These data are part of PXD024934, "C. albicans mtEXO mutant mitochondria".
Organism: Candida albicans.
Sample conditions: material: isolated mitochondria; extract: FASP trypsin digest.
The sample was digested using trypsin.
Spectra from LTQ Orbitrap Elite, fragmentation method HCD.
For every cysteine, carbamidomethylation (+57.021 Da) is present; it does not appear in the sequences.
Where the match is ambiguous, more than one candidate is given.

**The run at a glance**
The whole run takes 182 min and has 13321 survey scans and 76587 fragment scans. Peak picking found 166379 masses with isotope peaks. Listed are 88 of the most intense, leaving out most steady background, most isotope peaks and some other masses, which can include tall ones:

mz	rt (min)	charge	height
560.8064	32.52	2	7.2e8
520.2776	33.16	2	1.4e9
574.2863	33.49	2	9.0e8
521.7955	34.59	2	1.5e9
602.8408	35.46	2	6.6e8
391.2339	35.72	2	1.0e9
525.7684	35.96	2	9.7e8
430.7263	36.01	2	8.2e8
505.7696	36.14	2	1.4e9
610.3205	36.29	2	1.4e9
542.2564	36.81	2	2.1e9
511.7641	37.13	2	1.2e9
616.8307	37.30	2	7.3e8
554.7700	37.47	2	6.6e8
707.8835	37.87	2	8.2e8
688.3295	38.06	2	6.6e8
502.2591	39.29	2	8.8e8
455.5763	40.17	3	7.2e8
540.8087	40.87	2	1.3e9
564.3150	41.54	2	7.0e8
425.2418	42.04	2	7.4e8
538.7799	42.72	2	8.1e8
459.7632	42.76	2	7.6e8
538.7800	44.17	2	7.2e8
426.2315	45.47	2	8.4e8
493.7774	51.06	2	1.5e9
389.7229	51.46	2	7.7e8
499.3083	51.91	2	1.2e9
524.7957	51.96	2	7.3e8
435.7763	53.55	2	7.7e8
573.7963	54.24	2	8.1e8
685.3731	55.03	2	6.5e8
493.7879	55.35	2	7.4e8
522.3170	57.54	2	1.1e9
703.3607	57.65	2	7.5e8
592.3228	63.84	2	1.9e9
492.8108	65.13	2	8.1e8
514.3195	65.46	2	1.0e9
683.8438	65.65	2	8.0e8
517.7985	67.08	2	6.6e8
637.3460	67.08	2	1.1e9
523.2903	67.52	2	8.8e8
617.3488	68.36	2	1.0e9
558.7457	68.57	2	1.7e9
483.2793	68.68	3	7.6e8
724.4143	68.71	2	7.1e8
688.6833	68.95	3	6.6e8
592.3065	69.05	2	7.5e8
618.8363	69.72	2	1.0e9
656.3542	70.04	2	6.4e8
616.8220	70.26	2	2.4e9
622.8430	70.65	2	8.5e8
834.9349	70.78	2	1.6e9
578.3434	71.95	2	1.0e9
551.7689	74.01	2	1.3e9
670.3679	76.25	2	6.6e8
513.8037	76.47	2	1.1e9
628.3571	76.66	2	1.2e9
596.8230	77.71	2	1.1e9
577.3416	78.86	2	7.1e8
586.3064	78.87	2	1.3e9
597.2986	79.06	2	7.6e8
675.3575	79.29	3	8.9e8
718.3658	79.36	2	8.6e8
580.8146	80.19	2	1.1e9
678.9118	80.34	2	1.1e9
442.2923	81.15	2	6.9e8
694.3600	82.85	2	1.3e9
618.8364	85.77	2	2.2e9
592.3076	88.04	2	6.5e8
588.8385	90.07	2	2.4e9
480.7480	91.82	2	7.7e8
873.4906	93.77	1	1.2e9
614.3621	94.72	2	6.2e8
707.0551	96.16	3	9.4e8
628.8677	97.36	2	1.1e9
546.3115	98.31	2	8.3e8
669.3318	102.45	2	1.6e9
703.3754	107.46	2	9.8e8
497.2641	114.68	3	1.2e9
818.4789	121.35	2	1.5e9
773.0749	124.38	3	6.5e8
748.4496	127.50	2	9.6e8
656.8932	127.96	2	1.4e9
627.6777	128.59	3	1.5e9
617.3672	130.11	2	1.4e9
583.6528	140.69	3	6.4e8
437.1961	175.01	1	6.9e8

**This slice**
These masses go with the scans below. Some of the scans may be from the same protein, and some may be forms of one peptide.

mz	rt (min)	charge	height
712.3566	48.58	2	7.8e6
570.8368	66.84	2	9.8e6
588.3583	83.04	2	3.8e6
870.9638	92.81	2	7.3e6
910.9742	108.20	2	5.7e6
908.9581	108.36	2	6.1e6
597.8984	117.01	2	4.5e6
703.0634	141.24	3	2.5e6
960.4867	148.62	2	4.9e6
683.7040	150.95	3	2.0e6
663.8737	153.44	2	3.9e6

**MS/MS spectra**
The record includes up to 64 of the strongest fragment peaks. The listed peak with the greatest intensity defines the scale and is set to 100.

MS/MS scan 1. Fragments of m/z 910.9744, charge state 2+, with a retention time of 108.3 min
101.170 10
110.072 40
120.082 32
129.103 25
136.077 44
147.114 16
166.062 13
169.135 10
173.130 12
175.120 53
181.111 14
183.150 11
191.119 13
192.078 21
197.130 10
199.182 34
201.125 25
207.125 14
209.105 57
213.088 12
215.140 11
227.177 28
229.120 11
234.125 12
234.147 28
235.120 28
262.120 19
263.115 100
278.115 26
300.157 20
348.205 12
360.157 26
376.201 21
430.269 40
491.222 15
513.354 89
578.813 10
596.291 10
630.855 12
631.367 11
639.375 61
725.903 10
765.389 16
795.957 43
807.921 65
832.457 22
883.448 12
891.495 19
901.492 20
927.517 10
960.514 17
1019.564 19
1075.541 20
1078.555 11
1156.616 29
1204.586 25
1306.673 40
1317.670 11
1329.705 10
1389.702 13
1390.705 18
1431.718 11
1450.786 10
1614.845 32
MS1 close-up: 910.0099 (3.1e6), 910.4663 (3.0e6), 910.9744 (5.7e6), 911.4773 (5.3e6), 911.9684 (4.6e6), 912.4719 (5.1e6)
Candidate: LIYNLEDQGGELTSLR, probability 99%
Source protein: Histidine--tRNA ligase, mitochondrial (HTS1, Q5AJX0)
Assigned peaks:
101.170 10 ?
110.072 40 ?
120.082 32 ?
129.103 25 ?
136.077 44 immonium Y
147.114 16 ?
166.062 13 ?
169.135 10 ?
173.130 12 ?
175.120 53 y1
181.111 14 ?
183.150 11 ?
191.119 13 ?
192.078 21 ?
197.130 10 ?
199.182 34 a2
201.125 25 ?
207.125 14 ?
209.105 57 ?
213.088 12 ?
215.140 11 ?
227.177 28 b2
229.120 11 ?
234.125 12 ?
234.147 28 ?
235.120 28 ?
262.120 19 ?
263.115 100 ?
278.115 26 ?
300.157 20 ?
348.205 12 ?
360.157 26 ?
376.201 21 ?
430.269 40 ?
491.222 15 ?
513.354 89 ?
578.813 10 ?
596.291 10 ?
630.855 12 ?
631.367 11 ?
639.375 61 ?
725.903 10 ?
765.389 16 ?
795.957 43 ?
807.921 65 ?
832.457 22 y8
883.448 12 ?
891.495 19 ?
901.492 20 ?
927.517 10 ?
960.514 17 y9
1019.564 19 ?
1075.541 20 y10
1078.555 11 ?
1156.616 29 ?
1204.586 25 y11
1306.673 40 ?
1317.670 11 y12
1329.705 10 ?
1389.702 13 ?
1390.705 18 ?
1431.718 11 y13
1450.786 10 ?
1614.845 32 ?
Likely co-fragmented peptide: AHPFDVHQFVLEVER/2 at m/z 911.97, with b2 209.11, y7 891.50, y8 1019.56, y9 1156.62, y13 1614.85

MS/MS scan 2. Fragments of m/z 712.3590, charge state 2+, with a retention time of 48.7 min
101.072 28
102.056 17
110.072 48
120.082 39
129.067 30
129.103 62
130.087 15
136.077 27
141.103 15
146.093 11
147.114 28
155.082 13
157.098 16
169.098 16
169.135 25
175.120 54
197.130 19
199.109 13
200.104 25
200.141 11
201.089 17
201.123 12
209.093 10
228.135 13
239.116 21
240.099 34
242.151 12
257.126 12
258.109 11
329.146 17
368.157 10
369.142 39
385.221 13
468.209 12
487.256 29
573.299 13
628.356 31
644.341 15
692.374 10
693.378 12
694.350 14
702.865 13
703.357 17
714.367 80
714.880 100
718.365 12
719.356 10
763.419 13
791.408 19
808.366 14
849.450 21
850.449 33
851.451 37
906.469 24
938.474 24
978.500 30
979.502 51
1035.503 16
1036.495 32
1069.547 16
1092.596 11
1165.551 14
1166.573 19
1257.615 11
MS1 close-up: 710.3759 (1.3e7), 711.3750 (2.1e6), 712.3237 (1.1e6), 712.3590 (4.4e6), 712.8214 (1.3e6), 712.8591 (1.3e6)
Candidate: QQEVFFASTHTK via the M+1 peak, probability 90%
Assigned peaks:
101.072 28 a1
102.056 17 immonium E
110.072 48 immonium H
120.082 39 immonium F
129.067 30 ?
129.103 62 y1-H2O
130.087 15 y1-NH3
136.077 27 ?
141.103 15 ?
146.093 11 ?
147.114 28 y1
155.082 13 ?
157.098 16 ?
169.098 16 ?
169.135 25 ?
175.120 54 ?
197.130 19 ?
199.109 13 ?
200.104 25 ?
200.141 11 ?
201.089 17 ?
201.123 12 ?
209.093 10 ?
228.135 13 ?
239.116 21 b2-H2O
240.099 34 b2-NH3
242.151 12 ?
257.126 12 b2
258.109 11 ?
329.146 17 ?
368.157 10 b3-H2O
369.142 39 b3-NH3
385.221 13 y3
468.209 12 b4-NH3
487.256 29 ?
573.299 13 y5
628.356 31 ?
644.341 15 y6
692.374 10 ?
693.378 12 ?
694.350 14 ?
702.865 13 ?
703.357 17 ?
714.367 80 ?
714.880 100 ?
718.365 12 ?
719.356 10 ?
763.419 13 ?
791.408 19 y7
808.366 14 ?
849.450 21 ?
850.449 33 ?
851.451 37 ?
906.469 24 ?
938.474 24 y8
978.500 30 ?
979.502 51 ?
1035.503 16 ?
1036.495 32 ?
1069.547 16 ?
1092.596 11 ?
1165.551 14 ?
1166.573 19 y10
1257.615 11 ?

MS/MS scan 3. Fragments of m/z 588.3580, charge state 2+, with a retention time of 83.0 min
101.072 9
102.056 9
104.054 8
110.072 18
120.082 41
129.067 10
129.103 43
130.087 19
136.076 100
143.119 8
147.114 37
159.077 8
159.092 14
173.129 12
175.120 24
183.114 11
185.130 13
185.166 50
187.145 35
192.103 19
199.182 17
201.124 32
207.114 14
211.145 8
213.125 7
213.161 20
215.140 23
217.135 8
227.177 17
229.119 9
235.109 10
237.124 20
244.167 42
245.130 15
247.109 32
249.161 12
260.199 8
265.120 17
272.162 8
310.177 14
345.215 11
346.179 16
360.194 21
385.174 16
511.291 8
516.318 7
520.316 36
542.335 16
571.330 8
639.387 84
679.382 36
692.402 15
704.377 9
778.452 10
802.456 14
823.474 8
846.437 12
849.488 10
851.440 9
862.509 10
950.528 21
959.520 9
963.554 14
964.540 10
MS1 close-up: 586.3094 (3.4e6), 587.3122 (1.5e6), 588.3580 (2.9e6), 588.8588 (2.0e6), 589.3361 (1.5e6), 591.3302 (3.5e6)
Candidate: VLTGITAPLYK, probability 99%
Source protein: 3-isopropylmalate dehydratase (LEU1, A0A1D8PRP8)
Assigned peaks:
101.072 9 ?
102.056 9 ?
104.054 8 ?
110.072 18 ?
120.082 41 ?
129.067 10 ?
129.103 43 y1-H2O
130.087 19 y1-NH3
136.076 100 immonium Y
143.119 8 ?
147.114 37 y1
159.077 8 ?
159.092 14 ?
173.129 12 ?
175.120 24 ?
183.114 11 ?
185.130 13 ?
185.166 50 a2
187.145 35 ?
192.103 19 ?
199.182 17 ?
201.124 32 ?
207.114 14 ?
211.145 8 ?
213.125 7 ?
213.161 20 b2
215.140 23 ?
217.135 8 ?
227.177 17 ?
229.119 9 ?
235.109 10 ?
237.124 20 ?
244.167 42 ?
245.130 15 ?
247.109 32 ?
249.161 12 ?
260.199 8 ?
265.120 17 ?
272.162 8 internal-LTG
310.177 14 y2
345.215 11 ?
346.179 16 ?
360.194 21 ?
385.174 16 ?
511.291 8 ?
516.318 7 ?
520.316 36 y4
542.335 16 ?
571.330 8 ?
639.387 84 ?
679.382 36 ?
692.402 15 y6
704.377 9 ?
778.452 10 ?
802.456 14 ?
823.474 8 ?
846.437 12 ?
849.488 10 ?
851.440 9 ?
862.509 10 y8
950.528 21 ?
959.520 9 ?
963.554 14 y9
964.540 10 ?

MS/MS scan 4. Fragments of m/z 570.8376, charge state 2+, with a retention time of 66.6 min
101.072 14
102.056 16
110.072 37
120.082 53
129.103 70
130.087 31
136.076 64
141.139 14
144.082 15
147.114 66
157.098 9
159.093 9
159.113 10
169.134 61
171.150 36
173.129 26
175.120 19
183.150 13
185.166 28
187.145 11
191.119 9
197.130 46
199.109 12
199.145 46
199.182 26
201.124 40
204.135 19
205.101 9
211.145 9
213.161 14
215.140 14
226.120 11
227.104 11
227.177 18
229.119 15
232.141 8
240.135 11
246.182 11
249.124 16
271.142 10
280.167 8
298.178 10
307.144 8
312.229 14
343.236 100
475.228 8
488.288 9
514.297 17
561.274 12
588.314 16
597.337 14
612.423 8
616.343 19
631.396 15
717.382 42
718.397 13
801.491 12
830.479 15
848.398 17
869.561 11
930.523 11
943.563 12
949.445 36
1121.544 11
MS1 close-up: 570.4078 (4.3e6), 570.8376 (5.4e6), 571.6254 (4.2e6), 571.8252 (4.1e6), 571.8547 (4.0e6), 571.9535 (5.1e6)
Candidate: LPEGTVLQVGK, probability 90%
Source protein: Serine/threonine protein kinase (AKL1, Q5A5P2)
Assigned peaks:
101.072 14 immonium Q
102.056 16 immonium E
110.072 37 ?
120.082 53 ?
129.103 70 y1-H2O
130.087 31 y1-NH3
136.076 64 ?
141.139 14 ?
144.082 15 ?
147.114 66 y1
157.098 9 ?
159.093 9 ?
159.113 10 ?
169.134 61 ?
171.150 36 ?
173.129 26 ?
175.120 19 ?
183.150 13 a2
185.166 28 ?
187.145 11 ?
191.119 9 ?
197.130 46 ?
199.109 12 ?
199.145 46 ?
199.182 26 ?
201.124 40 ?
204.135 19 y2
205.101 9 ?
211.145 9 b2
213.161 14 ?
215.140 14 ?
226.120 11 ?
227.104 11 ?
227.177 18 ?
229.119 15 ?
232.141 8 ?
240.135 11 ?
246.182 11 ?
249.124 16 ?
271.142 10 ?
280.167 8 ?
298.178 10 ?
307.144 8 ?
312.229 14 ?
343.236 100 ?
475.228 8 ?
488.288 9 ?
514.297 17 y10++
561.274 12 ?
588.314 16 ?
597.337 14 ?
612.423 8 ?
616.343 19 ?
631.396 15 ?
717.382 42 ?
718.397 13 ?
801.491 12 y8
830.479 15 ?
848.398 17 ?
869.561 11 ?
930.523 11 y9
943.563 12 ?
949.445 36 ?
1121.544 11 ?
Likely co-fragmented peptide: VVIITGAGGGLGK/2 at m/z 571.35, with b2 199.15, b3 312.23, y6 488.29, y8 616.34, y10 830.48, y11 943.56

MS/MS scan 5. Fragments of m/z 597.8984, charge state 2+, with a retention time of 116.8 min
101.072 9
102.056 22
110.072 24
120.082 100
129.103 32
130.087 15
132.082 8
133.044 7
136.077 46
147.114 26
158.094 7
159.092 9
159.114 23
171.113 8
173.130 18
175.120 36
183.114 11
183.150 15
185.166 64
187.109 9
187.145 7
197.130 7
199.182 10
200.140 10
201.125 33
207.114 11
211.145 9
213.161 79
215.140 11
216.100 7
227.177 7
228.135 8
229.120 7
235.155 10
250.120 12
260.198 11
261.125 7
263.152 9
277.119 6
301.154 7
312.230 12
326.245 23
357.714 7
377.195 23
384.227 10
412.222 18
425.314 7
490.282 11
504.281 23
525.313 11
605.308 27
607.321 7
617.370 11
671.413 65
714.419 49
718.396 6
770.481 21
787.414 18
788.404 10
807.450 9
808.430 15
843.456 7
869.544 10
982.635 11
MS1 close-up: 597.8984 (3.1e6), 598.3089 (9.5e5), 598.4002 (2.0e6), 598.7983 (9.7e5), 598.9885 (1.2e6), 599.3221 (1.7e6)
Candidate: LVLVVPGSGLIK, probability 99%
Source protein: 3-isopropylmalate dehydratase (LEU1, A0A1D8PRP8)
Assigned peaks:
101.072 9 ?
102.056 22 ?
110.072 24 ?
120.082 100 ?
129.103 32 y1-H2O
130.087 15 y1-NH3
132.082 8 ?
133.044 7 ?
136.077 46 ?
147.114 26 y1
158.094 7 ?
159.092 9 ?
159.114 23 ?
171.113 8 ?
173.130 18 ?
175.120 36 ?
183.114 11 ?
183.150 15 ?
185.166 64 a2
187.109 9 ?
187.145 7 ?
197.130 7 ?
199.182 10 ?
200.140 10 ?
201.125 33 ?
207.114 11 ?
211.145 9 ?
213.161 79 b2
215.140 11 ?
216.100 7 ?
227.177 7 ?
228.135 8 ?
229.120 7 ?
235.155 10 ?
250.120 12 ?
260.198 11 y2
261.125 7 ?
263.152 9 ?
277.119 6 ?
301.154 7 ?
312.230 12 internal-VLV
326.245 23 b3
357.714 7 ?
377.195 23 ?
384.227 10 ?
412.222 18 internal-PGSGL
425.314 7 b4
490.282 11 ?
504.281 23 ?
525.313 11 ?
605.308 27 ?
607.321 7 ?
617.370 11 ?
671.413 65 y7
714.419 49 ?
718.396 6 ?
770.481 21 y8
787.414 18 ?
788.404 10 ?
807.450 9 ?
808.430 15 ?
843.456 7 ?
869.544 10 y9
982.635 11 y10

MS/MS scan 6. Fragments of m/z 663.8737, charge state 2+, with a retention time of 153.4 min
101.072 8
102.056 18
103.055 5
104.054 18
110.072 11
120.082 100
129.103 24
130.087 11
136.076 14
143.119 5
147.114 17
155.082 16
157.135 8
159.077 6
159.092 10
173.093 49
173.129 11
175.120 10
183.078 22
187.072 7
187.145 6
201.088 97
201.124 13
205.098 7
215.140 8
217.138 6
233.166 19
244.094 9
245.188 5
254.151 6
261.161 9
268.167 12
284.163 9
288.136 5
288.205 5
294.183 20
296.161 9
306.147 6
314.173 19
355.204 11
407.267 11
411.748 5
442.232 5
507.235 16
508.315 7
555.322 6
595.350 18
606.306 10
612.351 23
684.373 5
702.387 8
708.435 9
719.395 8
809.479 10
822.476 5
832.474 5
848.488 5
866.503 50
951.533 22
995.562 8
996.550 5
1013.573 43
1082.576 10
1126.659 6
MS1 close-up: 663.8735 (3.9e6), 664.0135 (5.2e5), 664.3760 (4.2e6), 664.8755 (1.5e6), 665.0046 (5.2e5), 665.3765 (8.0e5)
Candidate: EAIFGTLSTLFK, probability 99%
Source protein: Histidine--tRNA ligase, mitochondrial (HTS1, Q5AJX0)
Assigned peaks:
101.072 8 ?
102.056 18 a1
103.055 5 ?
104.054 18 ?
110.072 11 ?
120.082 100 immonium F
129.103 24 y1-H2O
130.087 11 y1-NH3
136.076 14 ?
143.119 5 ?
147.114 17 y1
155.082 16 ?
157.135 8 ?
159.077 6 internal-GT
159.092 10 ?
173.093 49 a2
173.129 11 internal-LS-CO
175.120 10 ?
183.078 22 b2-H2O
187.072 7 ?
187.145 6 internal-TL-CO
201.088 97 b2
201.124 13 internal-LS
205.098 7 internal-FG
215.140 8 internal-TL
217.138 6 ?
233.166 19 internal-IF-CO
244.094 9 ?
245.188 5 ?
254.151 6 ?
261.161 9 internal-IF
268.167 12 ?
284.163 9 ?
288.136 5 internal-FGT-H2O
288.205 5 ?
294.183 20 y2
296.161 9 b3-H2O
306.147 6 internal-FGT
314.173 19 b3
355.204 11 ?
407.267 11 y3
411.748 5 ?
442.232 5 ?
507.235 16 ?
508.315 7 y4
555.322 6 y10-NH3++
595.350 18 y5
606.306 10 ?
612.351 23 ?
684.373 5 ?
702.387 8 ?
708.435 9 y6
719.395 8 ?
809.479 10 y7
822.476 5 ?
832.474 5 ?
848.488 5 y8-H2O
866.503 50 y8
951.533 22 ?
995.562 8 y9-H2O
996.550 5 y9-NH3
1013.573 43 y9
1082.576 10 ?
1126.659 6 y10

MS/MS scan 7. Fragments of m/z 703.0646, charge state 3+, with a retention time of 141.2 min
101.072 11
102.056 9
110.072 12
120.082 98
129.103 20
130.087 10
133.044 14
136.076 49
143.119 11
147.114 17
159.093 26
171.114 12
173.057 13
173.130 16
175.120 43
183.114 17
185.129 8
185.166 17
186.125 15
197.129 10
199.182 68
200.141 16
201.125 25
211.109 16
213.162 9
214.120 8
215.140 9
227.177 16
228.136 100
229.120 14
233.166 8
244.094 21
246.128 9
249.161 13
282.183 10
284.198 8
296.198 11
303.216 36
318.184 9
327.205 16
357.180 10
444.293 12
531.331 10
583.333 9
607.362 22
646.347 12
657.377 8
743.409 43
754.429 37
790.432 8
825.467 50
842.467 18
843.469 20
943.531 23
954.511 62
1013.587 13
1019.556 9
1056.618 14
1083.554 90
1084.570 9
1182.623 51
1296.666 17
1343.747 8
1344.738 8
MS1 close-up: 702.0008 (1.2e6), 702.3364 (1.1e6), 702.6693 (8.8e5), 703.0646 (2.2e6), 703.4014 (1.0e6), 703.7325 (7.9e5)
Candidate: LISSSIYSSLLSIPDIDKR, probability 99%
Source protein: Arp9p (ARP9, Q5A9X7)
Assigned peaks:
101.072 11 ?
102.056 9 ?
110.072 12 ?
120.082 98 ?
129.103 20 ?
130.087 10 ?
133.044 14 ?
136.076 49 immonium Y
143.119 11 ?
147.114 17 ?
159.093 26 ?
171.114 12 ?
173.057 13 ?
173.130 16 ?
175.120 43 y1
183.114 17 ?
185.129 8 ?
185.166 17 ?
186.125 15 ?
197.129 10 ?
199.182 68 a2
200.141 16 ?
201.125 25 ?
211.109 16 ?
213.162 9 ?
214.120 8 ?
215.140 9 ?
227.177 16 b2
228.136 100 ?
229.120 14 ?
233.166 8 ?
244.094 21 ?
246.128 9 ?
249.161 13 ?
282.183 10 ?
284.198 8 ?
296.198 11 b3-H2O
303.216 36 y2
318.184 9 ?
327.205 16 ?
357.180 10 ?
444.293 12 ?
531.331 10 y4
583.333 9 ?
607.362 22 ?
646.347 12 y5
657.377 8 ?
743.409 43 y6
754.429 37 ?
790.432 8 ?
825.467 50 ?
842.467 18 ?
843.469 20 ?
943.531 23 y8
954.511 62 ?
1013.587 13 ?
1019.556 9 ?
1056.618 14 y9
1083.554 90 ?
1084.570 9 ?
1182.623 51 ?
1296.666 17 ?
1343.747 8 y12
1344.738 8 ?

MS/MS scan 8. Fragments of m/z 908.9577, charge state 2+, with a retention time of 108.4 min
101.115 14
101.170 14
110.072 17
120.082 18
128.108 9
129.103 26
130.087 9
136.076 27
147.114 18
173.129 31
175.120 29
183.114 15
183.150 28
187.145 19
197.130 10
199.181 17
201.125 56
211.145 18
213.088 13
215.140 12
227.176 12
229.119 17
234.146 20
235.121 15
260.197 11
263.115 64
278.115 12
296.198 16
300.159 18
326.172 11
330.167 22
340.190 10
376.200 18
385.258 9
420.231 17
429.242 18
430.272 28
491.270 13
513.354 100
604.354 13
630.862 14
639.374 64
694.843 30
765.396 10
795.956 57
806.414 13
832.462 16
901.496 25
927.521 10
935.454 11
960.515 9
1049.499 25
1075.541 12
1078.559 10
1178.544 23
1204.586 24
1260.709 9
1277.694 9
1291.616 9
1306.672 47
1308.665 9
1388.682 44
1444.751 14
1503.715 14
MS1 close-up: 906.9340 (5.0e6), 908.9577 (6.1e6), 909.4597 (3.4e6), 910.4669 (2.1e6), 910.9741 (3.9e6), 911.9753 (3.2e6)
Candidate: VTIDPLENESDIACLK, probability 99%
Source protein: Serine/threonine protein kinase (AKL1, Q5A5P2)
Assigned peaks:
101.115 14 ?
101.170 14 ?
110.072 17 ?
120.082 18 ?
128.108 9 ?
129.103 26 y1-H2O
130.087 9 y1-NH3
136.076 27 ?
147.114 18 y1
173.129 31 a2
175.120 29 ?
183.114 15 b2-H2O
183.150 28 ?
187.145 19 ?
197.130 10 ?
199.181 17 ?
201.125 56 b2
211.145 18 ?
213.088 13 ?
215.140 12 ?
227.176 12 ?
229.119 17 ?
234.146 20 ?
235.121 15 ?
260.197 11 y2
263.115 64 ?
278.115 12 ?
296.198 16 b3-H2O
300.159 18 internal-DIA
326.172 11 internal-IDP
330.167 22 internal-TID
340.190 10 internal-PLE
376.200 18 ?
385.258 9 ?
420.231 17 y3
429.242 18 ?
430.272 28 ?
491.270 13 y4
513.354 100 ?
604.354 13 y5
630.862 14 ?
639.374 64 b6
694.843 30 y12++
765.396 10 ?
795.956 57 ?
806.414 13 y7
832.462 16 ?
901.496 25 ?
927.521 10 ?
935.454 11 y8
960.515 9 ?
1049.499 25 y9
1075.541 12 ?
1078.559 10 ?
1178.544 23 y10
1204.586 24 ?
1260.709 9 ?
1277.694 9 ?
1291.616 9 y11
1306.672 47 ?
1308.665 9 ?
1388.682 44 y12
1444.751 14 ?
1503.715 14 y13

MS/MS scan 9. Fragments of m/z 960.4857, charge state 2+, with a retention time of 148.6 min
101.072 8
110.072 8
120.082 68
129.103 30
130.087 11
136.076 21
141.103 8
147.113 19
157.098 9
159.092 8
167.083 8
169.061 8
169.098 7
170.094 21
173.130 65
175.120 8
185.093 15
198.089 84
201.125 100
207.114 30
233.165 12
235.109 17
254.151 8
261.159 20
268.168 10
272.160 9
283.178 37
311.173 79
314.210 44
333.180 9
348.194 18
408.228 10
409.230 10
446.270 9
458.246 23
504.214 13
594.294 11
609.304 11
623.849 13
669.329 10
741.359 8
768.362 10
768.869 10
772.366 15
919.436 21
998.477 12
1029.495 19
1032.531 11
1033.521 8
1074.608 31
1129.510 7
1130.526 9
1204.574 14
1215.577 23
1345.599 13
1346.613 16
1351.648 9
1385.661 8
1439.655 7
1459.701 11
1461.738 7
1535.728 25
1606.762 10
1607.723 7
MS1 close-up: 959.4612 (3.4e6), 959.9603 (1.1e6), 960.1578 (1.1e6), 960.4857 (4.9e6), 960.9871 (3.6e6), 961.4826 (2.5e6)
Candidate: SIIAPSFGDIFYNNSFK, probability 99%
Source protein: 3-isopropylmalate dehydratase (LEU1, A0A1D8PRP8)
Assigned peaks:
101.072 8 ?
110.072 8 ?
120.082 68 immonium F
129.103 30 y1-H2O
130.087 11 y1-NH3
136.076 21 immonium Y
141.103 8 ?
147.113 19 y1
157.098 9 ?
159.092 8 ?
167.083 8 ?
169.061 8 ?
169.098 7 ?
170.094 21 ?
173.130 65 a2
175.120 8 ?
185.093 15 ?
198.089 84 ?
201.125 100 b2
207.114 30 ?
233.165 12 ?
235.109 17 ?
254.151 8 ?
261.159 20 ?
268.168 10 ?
272.160 9 ?
283.178 37 ?
311.173 79 ?
314.210 44 b3
333.180 9 ?
348.194 18 ?
408.228 10 ?
409.230 10 ?
446.270 9 ?
458.246 23 ?
504.214 13 internal-PSFGD
594.294 11 ?
609.304 11 y5
623.849 13 ?
669.329 10 ?
741.359 8 ?
768.362 10 y13++
768.869 10 y13++ 13C
772.366 15 y6
919.436 21 y7
998.477 12 ?
1029.495 19 ?
1032.531 11 y8
1033.521 8 ?
1074.608 31 ?
1129.510 7 ?
1130.526 9 y9-NH3
1204.574 14 y10
1215.577 23 ?
1345.599 13 ?
1346.613 16 ?
1351.648 9 y11
1385.661 8 ?
1439.655 7 ?
1459.701 11 ?
1461.738 7 ?
1535.728 25 y13
1606.762 10 y14
1607.723 7 ?

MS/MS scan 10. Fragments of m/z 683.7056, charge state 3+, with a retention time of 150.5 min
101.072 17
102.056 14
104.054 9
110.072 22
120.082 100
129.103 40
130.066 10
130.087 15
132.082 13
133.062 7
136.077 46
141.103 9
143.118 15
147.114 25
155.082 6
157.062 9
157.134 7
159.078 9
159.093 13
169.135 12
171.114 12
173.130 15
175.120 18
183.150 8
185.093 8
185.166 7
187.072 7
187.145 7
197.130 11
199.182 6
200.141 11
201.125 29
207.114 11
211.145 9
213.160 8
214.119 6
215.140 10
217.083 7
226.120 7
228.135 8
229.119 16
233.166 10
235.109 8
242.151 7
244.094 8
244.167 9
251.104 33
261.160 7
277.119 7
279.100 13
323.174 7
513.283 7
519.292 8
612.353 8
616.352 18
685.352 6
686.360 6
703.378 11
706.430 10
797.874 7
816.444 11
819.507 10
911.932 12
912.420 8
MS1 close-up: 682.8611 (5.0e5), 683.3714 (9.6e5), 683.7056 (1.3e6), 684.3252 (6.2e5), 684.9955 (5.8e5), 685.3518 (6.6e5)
Candidate: HTLFLFGLSDTLSPPQFK via the M+1 peak, probability 85%
Source protein: Arp9p (ARP9, Q5A9X7)
Assigned peaks:
101.072 17 immonium Q
102.056 14 ?
104.054 9 ?
110.072 22 immonium H
120.082 100 immonium F
129.103 40 y1-H2O
130.066 10 ?
130.087 15 y1-NH3
132.082 13 ?
133.062 7 ?
136.077 46 ?
141.103 9 ?
143.118 15 ?
147.114 25 y1
155.082 6 ?
157.062 9 ?
157.134 7 ?
159.078 9 ?
159.093 13 ?
169.135 12 ?
171.114 12 ?
173.130 15 ?
175.120 18 ?
183.150 8 ?
185.093 8 ?
185.166 7 ?
187.072 7 ?
187.145 7 ?
197.130 11 ?
199.182 6 ?
200.141 11 ?
201.125 29 ?
207.114 11 ?
211.145 9 ?
213.160 8 ?
214.119 6 ?
215.140 10 ?
217.083 7 ?
226.120 7 ?
228.135 8 ?
229.119 16 ?
233.166 10 ?
235.109 8 ?
242.151 7 ?
244.094 8 ?
244.167 9 ?
251.104 33 ?
261.160 7 ?
277.119 7 ?
279.100 13 ?
323.174 7 internal-PPQ
513.283 7 ?
519.292 8 y4
612.353 8 b5
616.352 18 y5
685.352 6 ?
686.360 6 y6-NH3
703.378 11 y6
706.430 10 ?
797.874 7 ?
816.444 11 b7
819.507 10 ?
911.932 12 ?
912.420 8 ?

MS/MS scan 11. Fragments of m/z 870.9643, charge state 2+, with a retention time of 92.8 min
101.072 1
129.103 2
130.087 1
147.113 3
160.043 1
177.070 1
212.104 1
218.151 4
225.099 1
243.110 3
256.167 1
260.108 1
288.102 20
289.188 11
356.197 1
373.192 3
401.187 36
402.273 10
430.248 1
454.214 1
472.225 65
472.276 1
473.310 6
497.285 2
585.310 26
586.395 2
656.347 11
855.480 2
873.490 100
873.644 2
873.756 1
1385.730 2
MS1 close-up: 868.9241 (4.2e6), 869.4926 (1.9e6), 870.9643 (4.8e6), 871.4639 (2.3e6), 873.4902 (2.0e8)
Candidate: QNLPQLEGSSIENALK, probability 55%
Source protein: Transketolase 1 (TKT1, O94039), if the peptide is right
Assigned peaks:
101.072 1 a1
129.103 2 y1-H2O
130.087 1 y1-NH3
147.113 3 y1
160.043 1 ?
177.070 1 ?
212.104 1 ?
218.151 4 ?
225.099 1 b2-H2O
243.110 3 b2
256.167 1 ?
260.108 1 ?
288.102 20 ?
289.188 11 ?
356.197 1 b3
373.192 3 ?
401.187 36 ?
402.273 10 ?
430.248 1 ?
454.214 1 ?
472.225 65 ?
472.276 1 ?
473.310 6 ?
497.285 2 ?
585.310 26 ?
586.395 2 ?
656.347 11 ?
855.480 2 ?
873.490 100 ?
873.644 2 ?
873.756 1 ?
1385.730 2 y13

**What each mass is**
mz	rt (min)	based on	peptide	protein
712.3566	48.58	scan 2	QQEVFFASTHTK via the M+1 peak	-
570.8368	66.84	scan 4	LPEGTVLQVGK	AKL1
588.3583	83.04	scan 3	VLTGITAPLYK	LEU1
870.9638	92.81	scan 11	QNLPQLEGSSIENALK (uncertain)	TKT1, if the peptide is right
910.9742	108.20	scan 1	LIYNLEDQGGELTSLR	HTS1
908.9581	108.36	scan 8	VTIDPLENESDIACLK	AKL1
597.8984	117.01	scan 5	LVLVVPGSGLIK	LEU1
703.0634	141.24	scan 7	LISSSIYSSLLSIPDIDKR	ARP9
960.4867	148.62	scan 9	SIIAPSFGDIFYNNSFK	LEU1
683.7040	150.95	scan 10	HTLFLFGLSDTLSPPQFK via the M+1 peak	ARP9
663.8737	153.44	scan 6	EAIFGTLSTLFK	HTS1

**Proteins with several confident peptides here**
- Scans 1 and 6: 2 peptides of Histidine--tRNA ligase, mitochondrial (HTS1, Q5AJX0). These scans cover residues 40-51 and 79-94 of its 501 residues.
- Scans 3, 5 and 9: 3 peptides of 3-isopropylmalate dehydratase (LEU1, A0A1D8PRP8). These scans cover residues 380-391, 550-560 and 645-661 of its 776 residues.
- Scans 4 and 8: 2 peptides of Serine/threonine protein kinase (AKL1, Q5A5P2). These scans cover residues 7-17 and 37-52 of its 734 residues.
- Scans 7 and 10: 2 peptides of Arp9p (ARP9, Q5A9X7). These scans cover residues 18-35 and 309-327 of its 484 residues.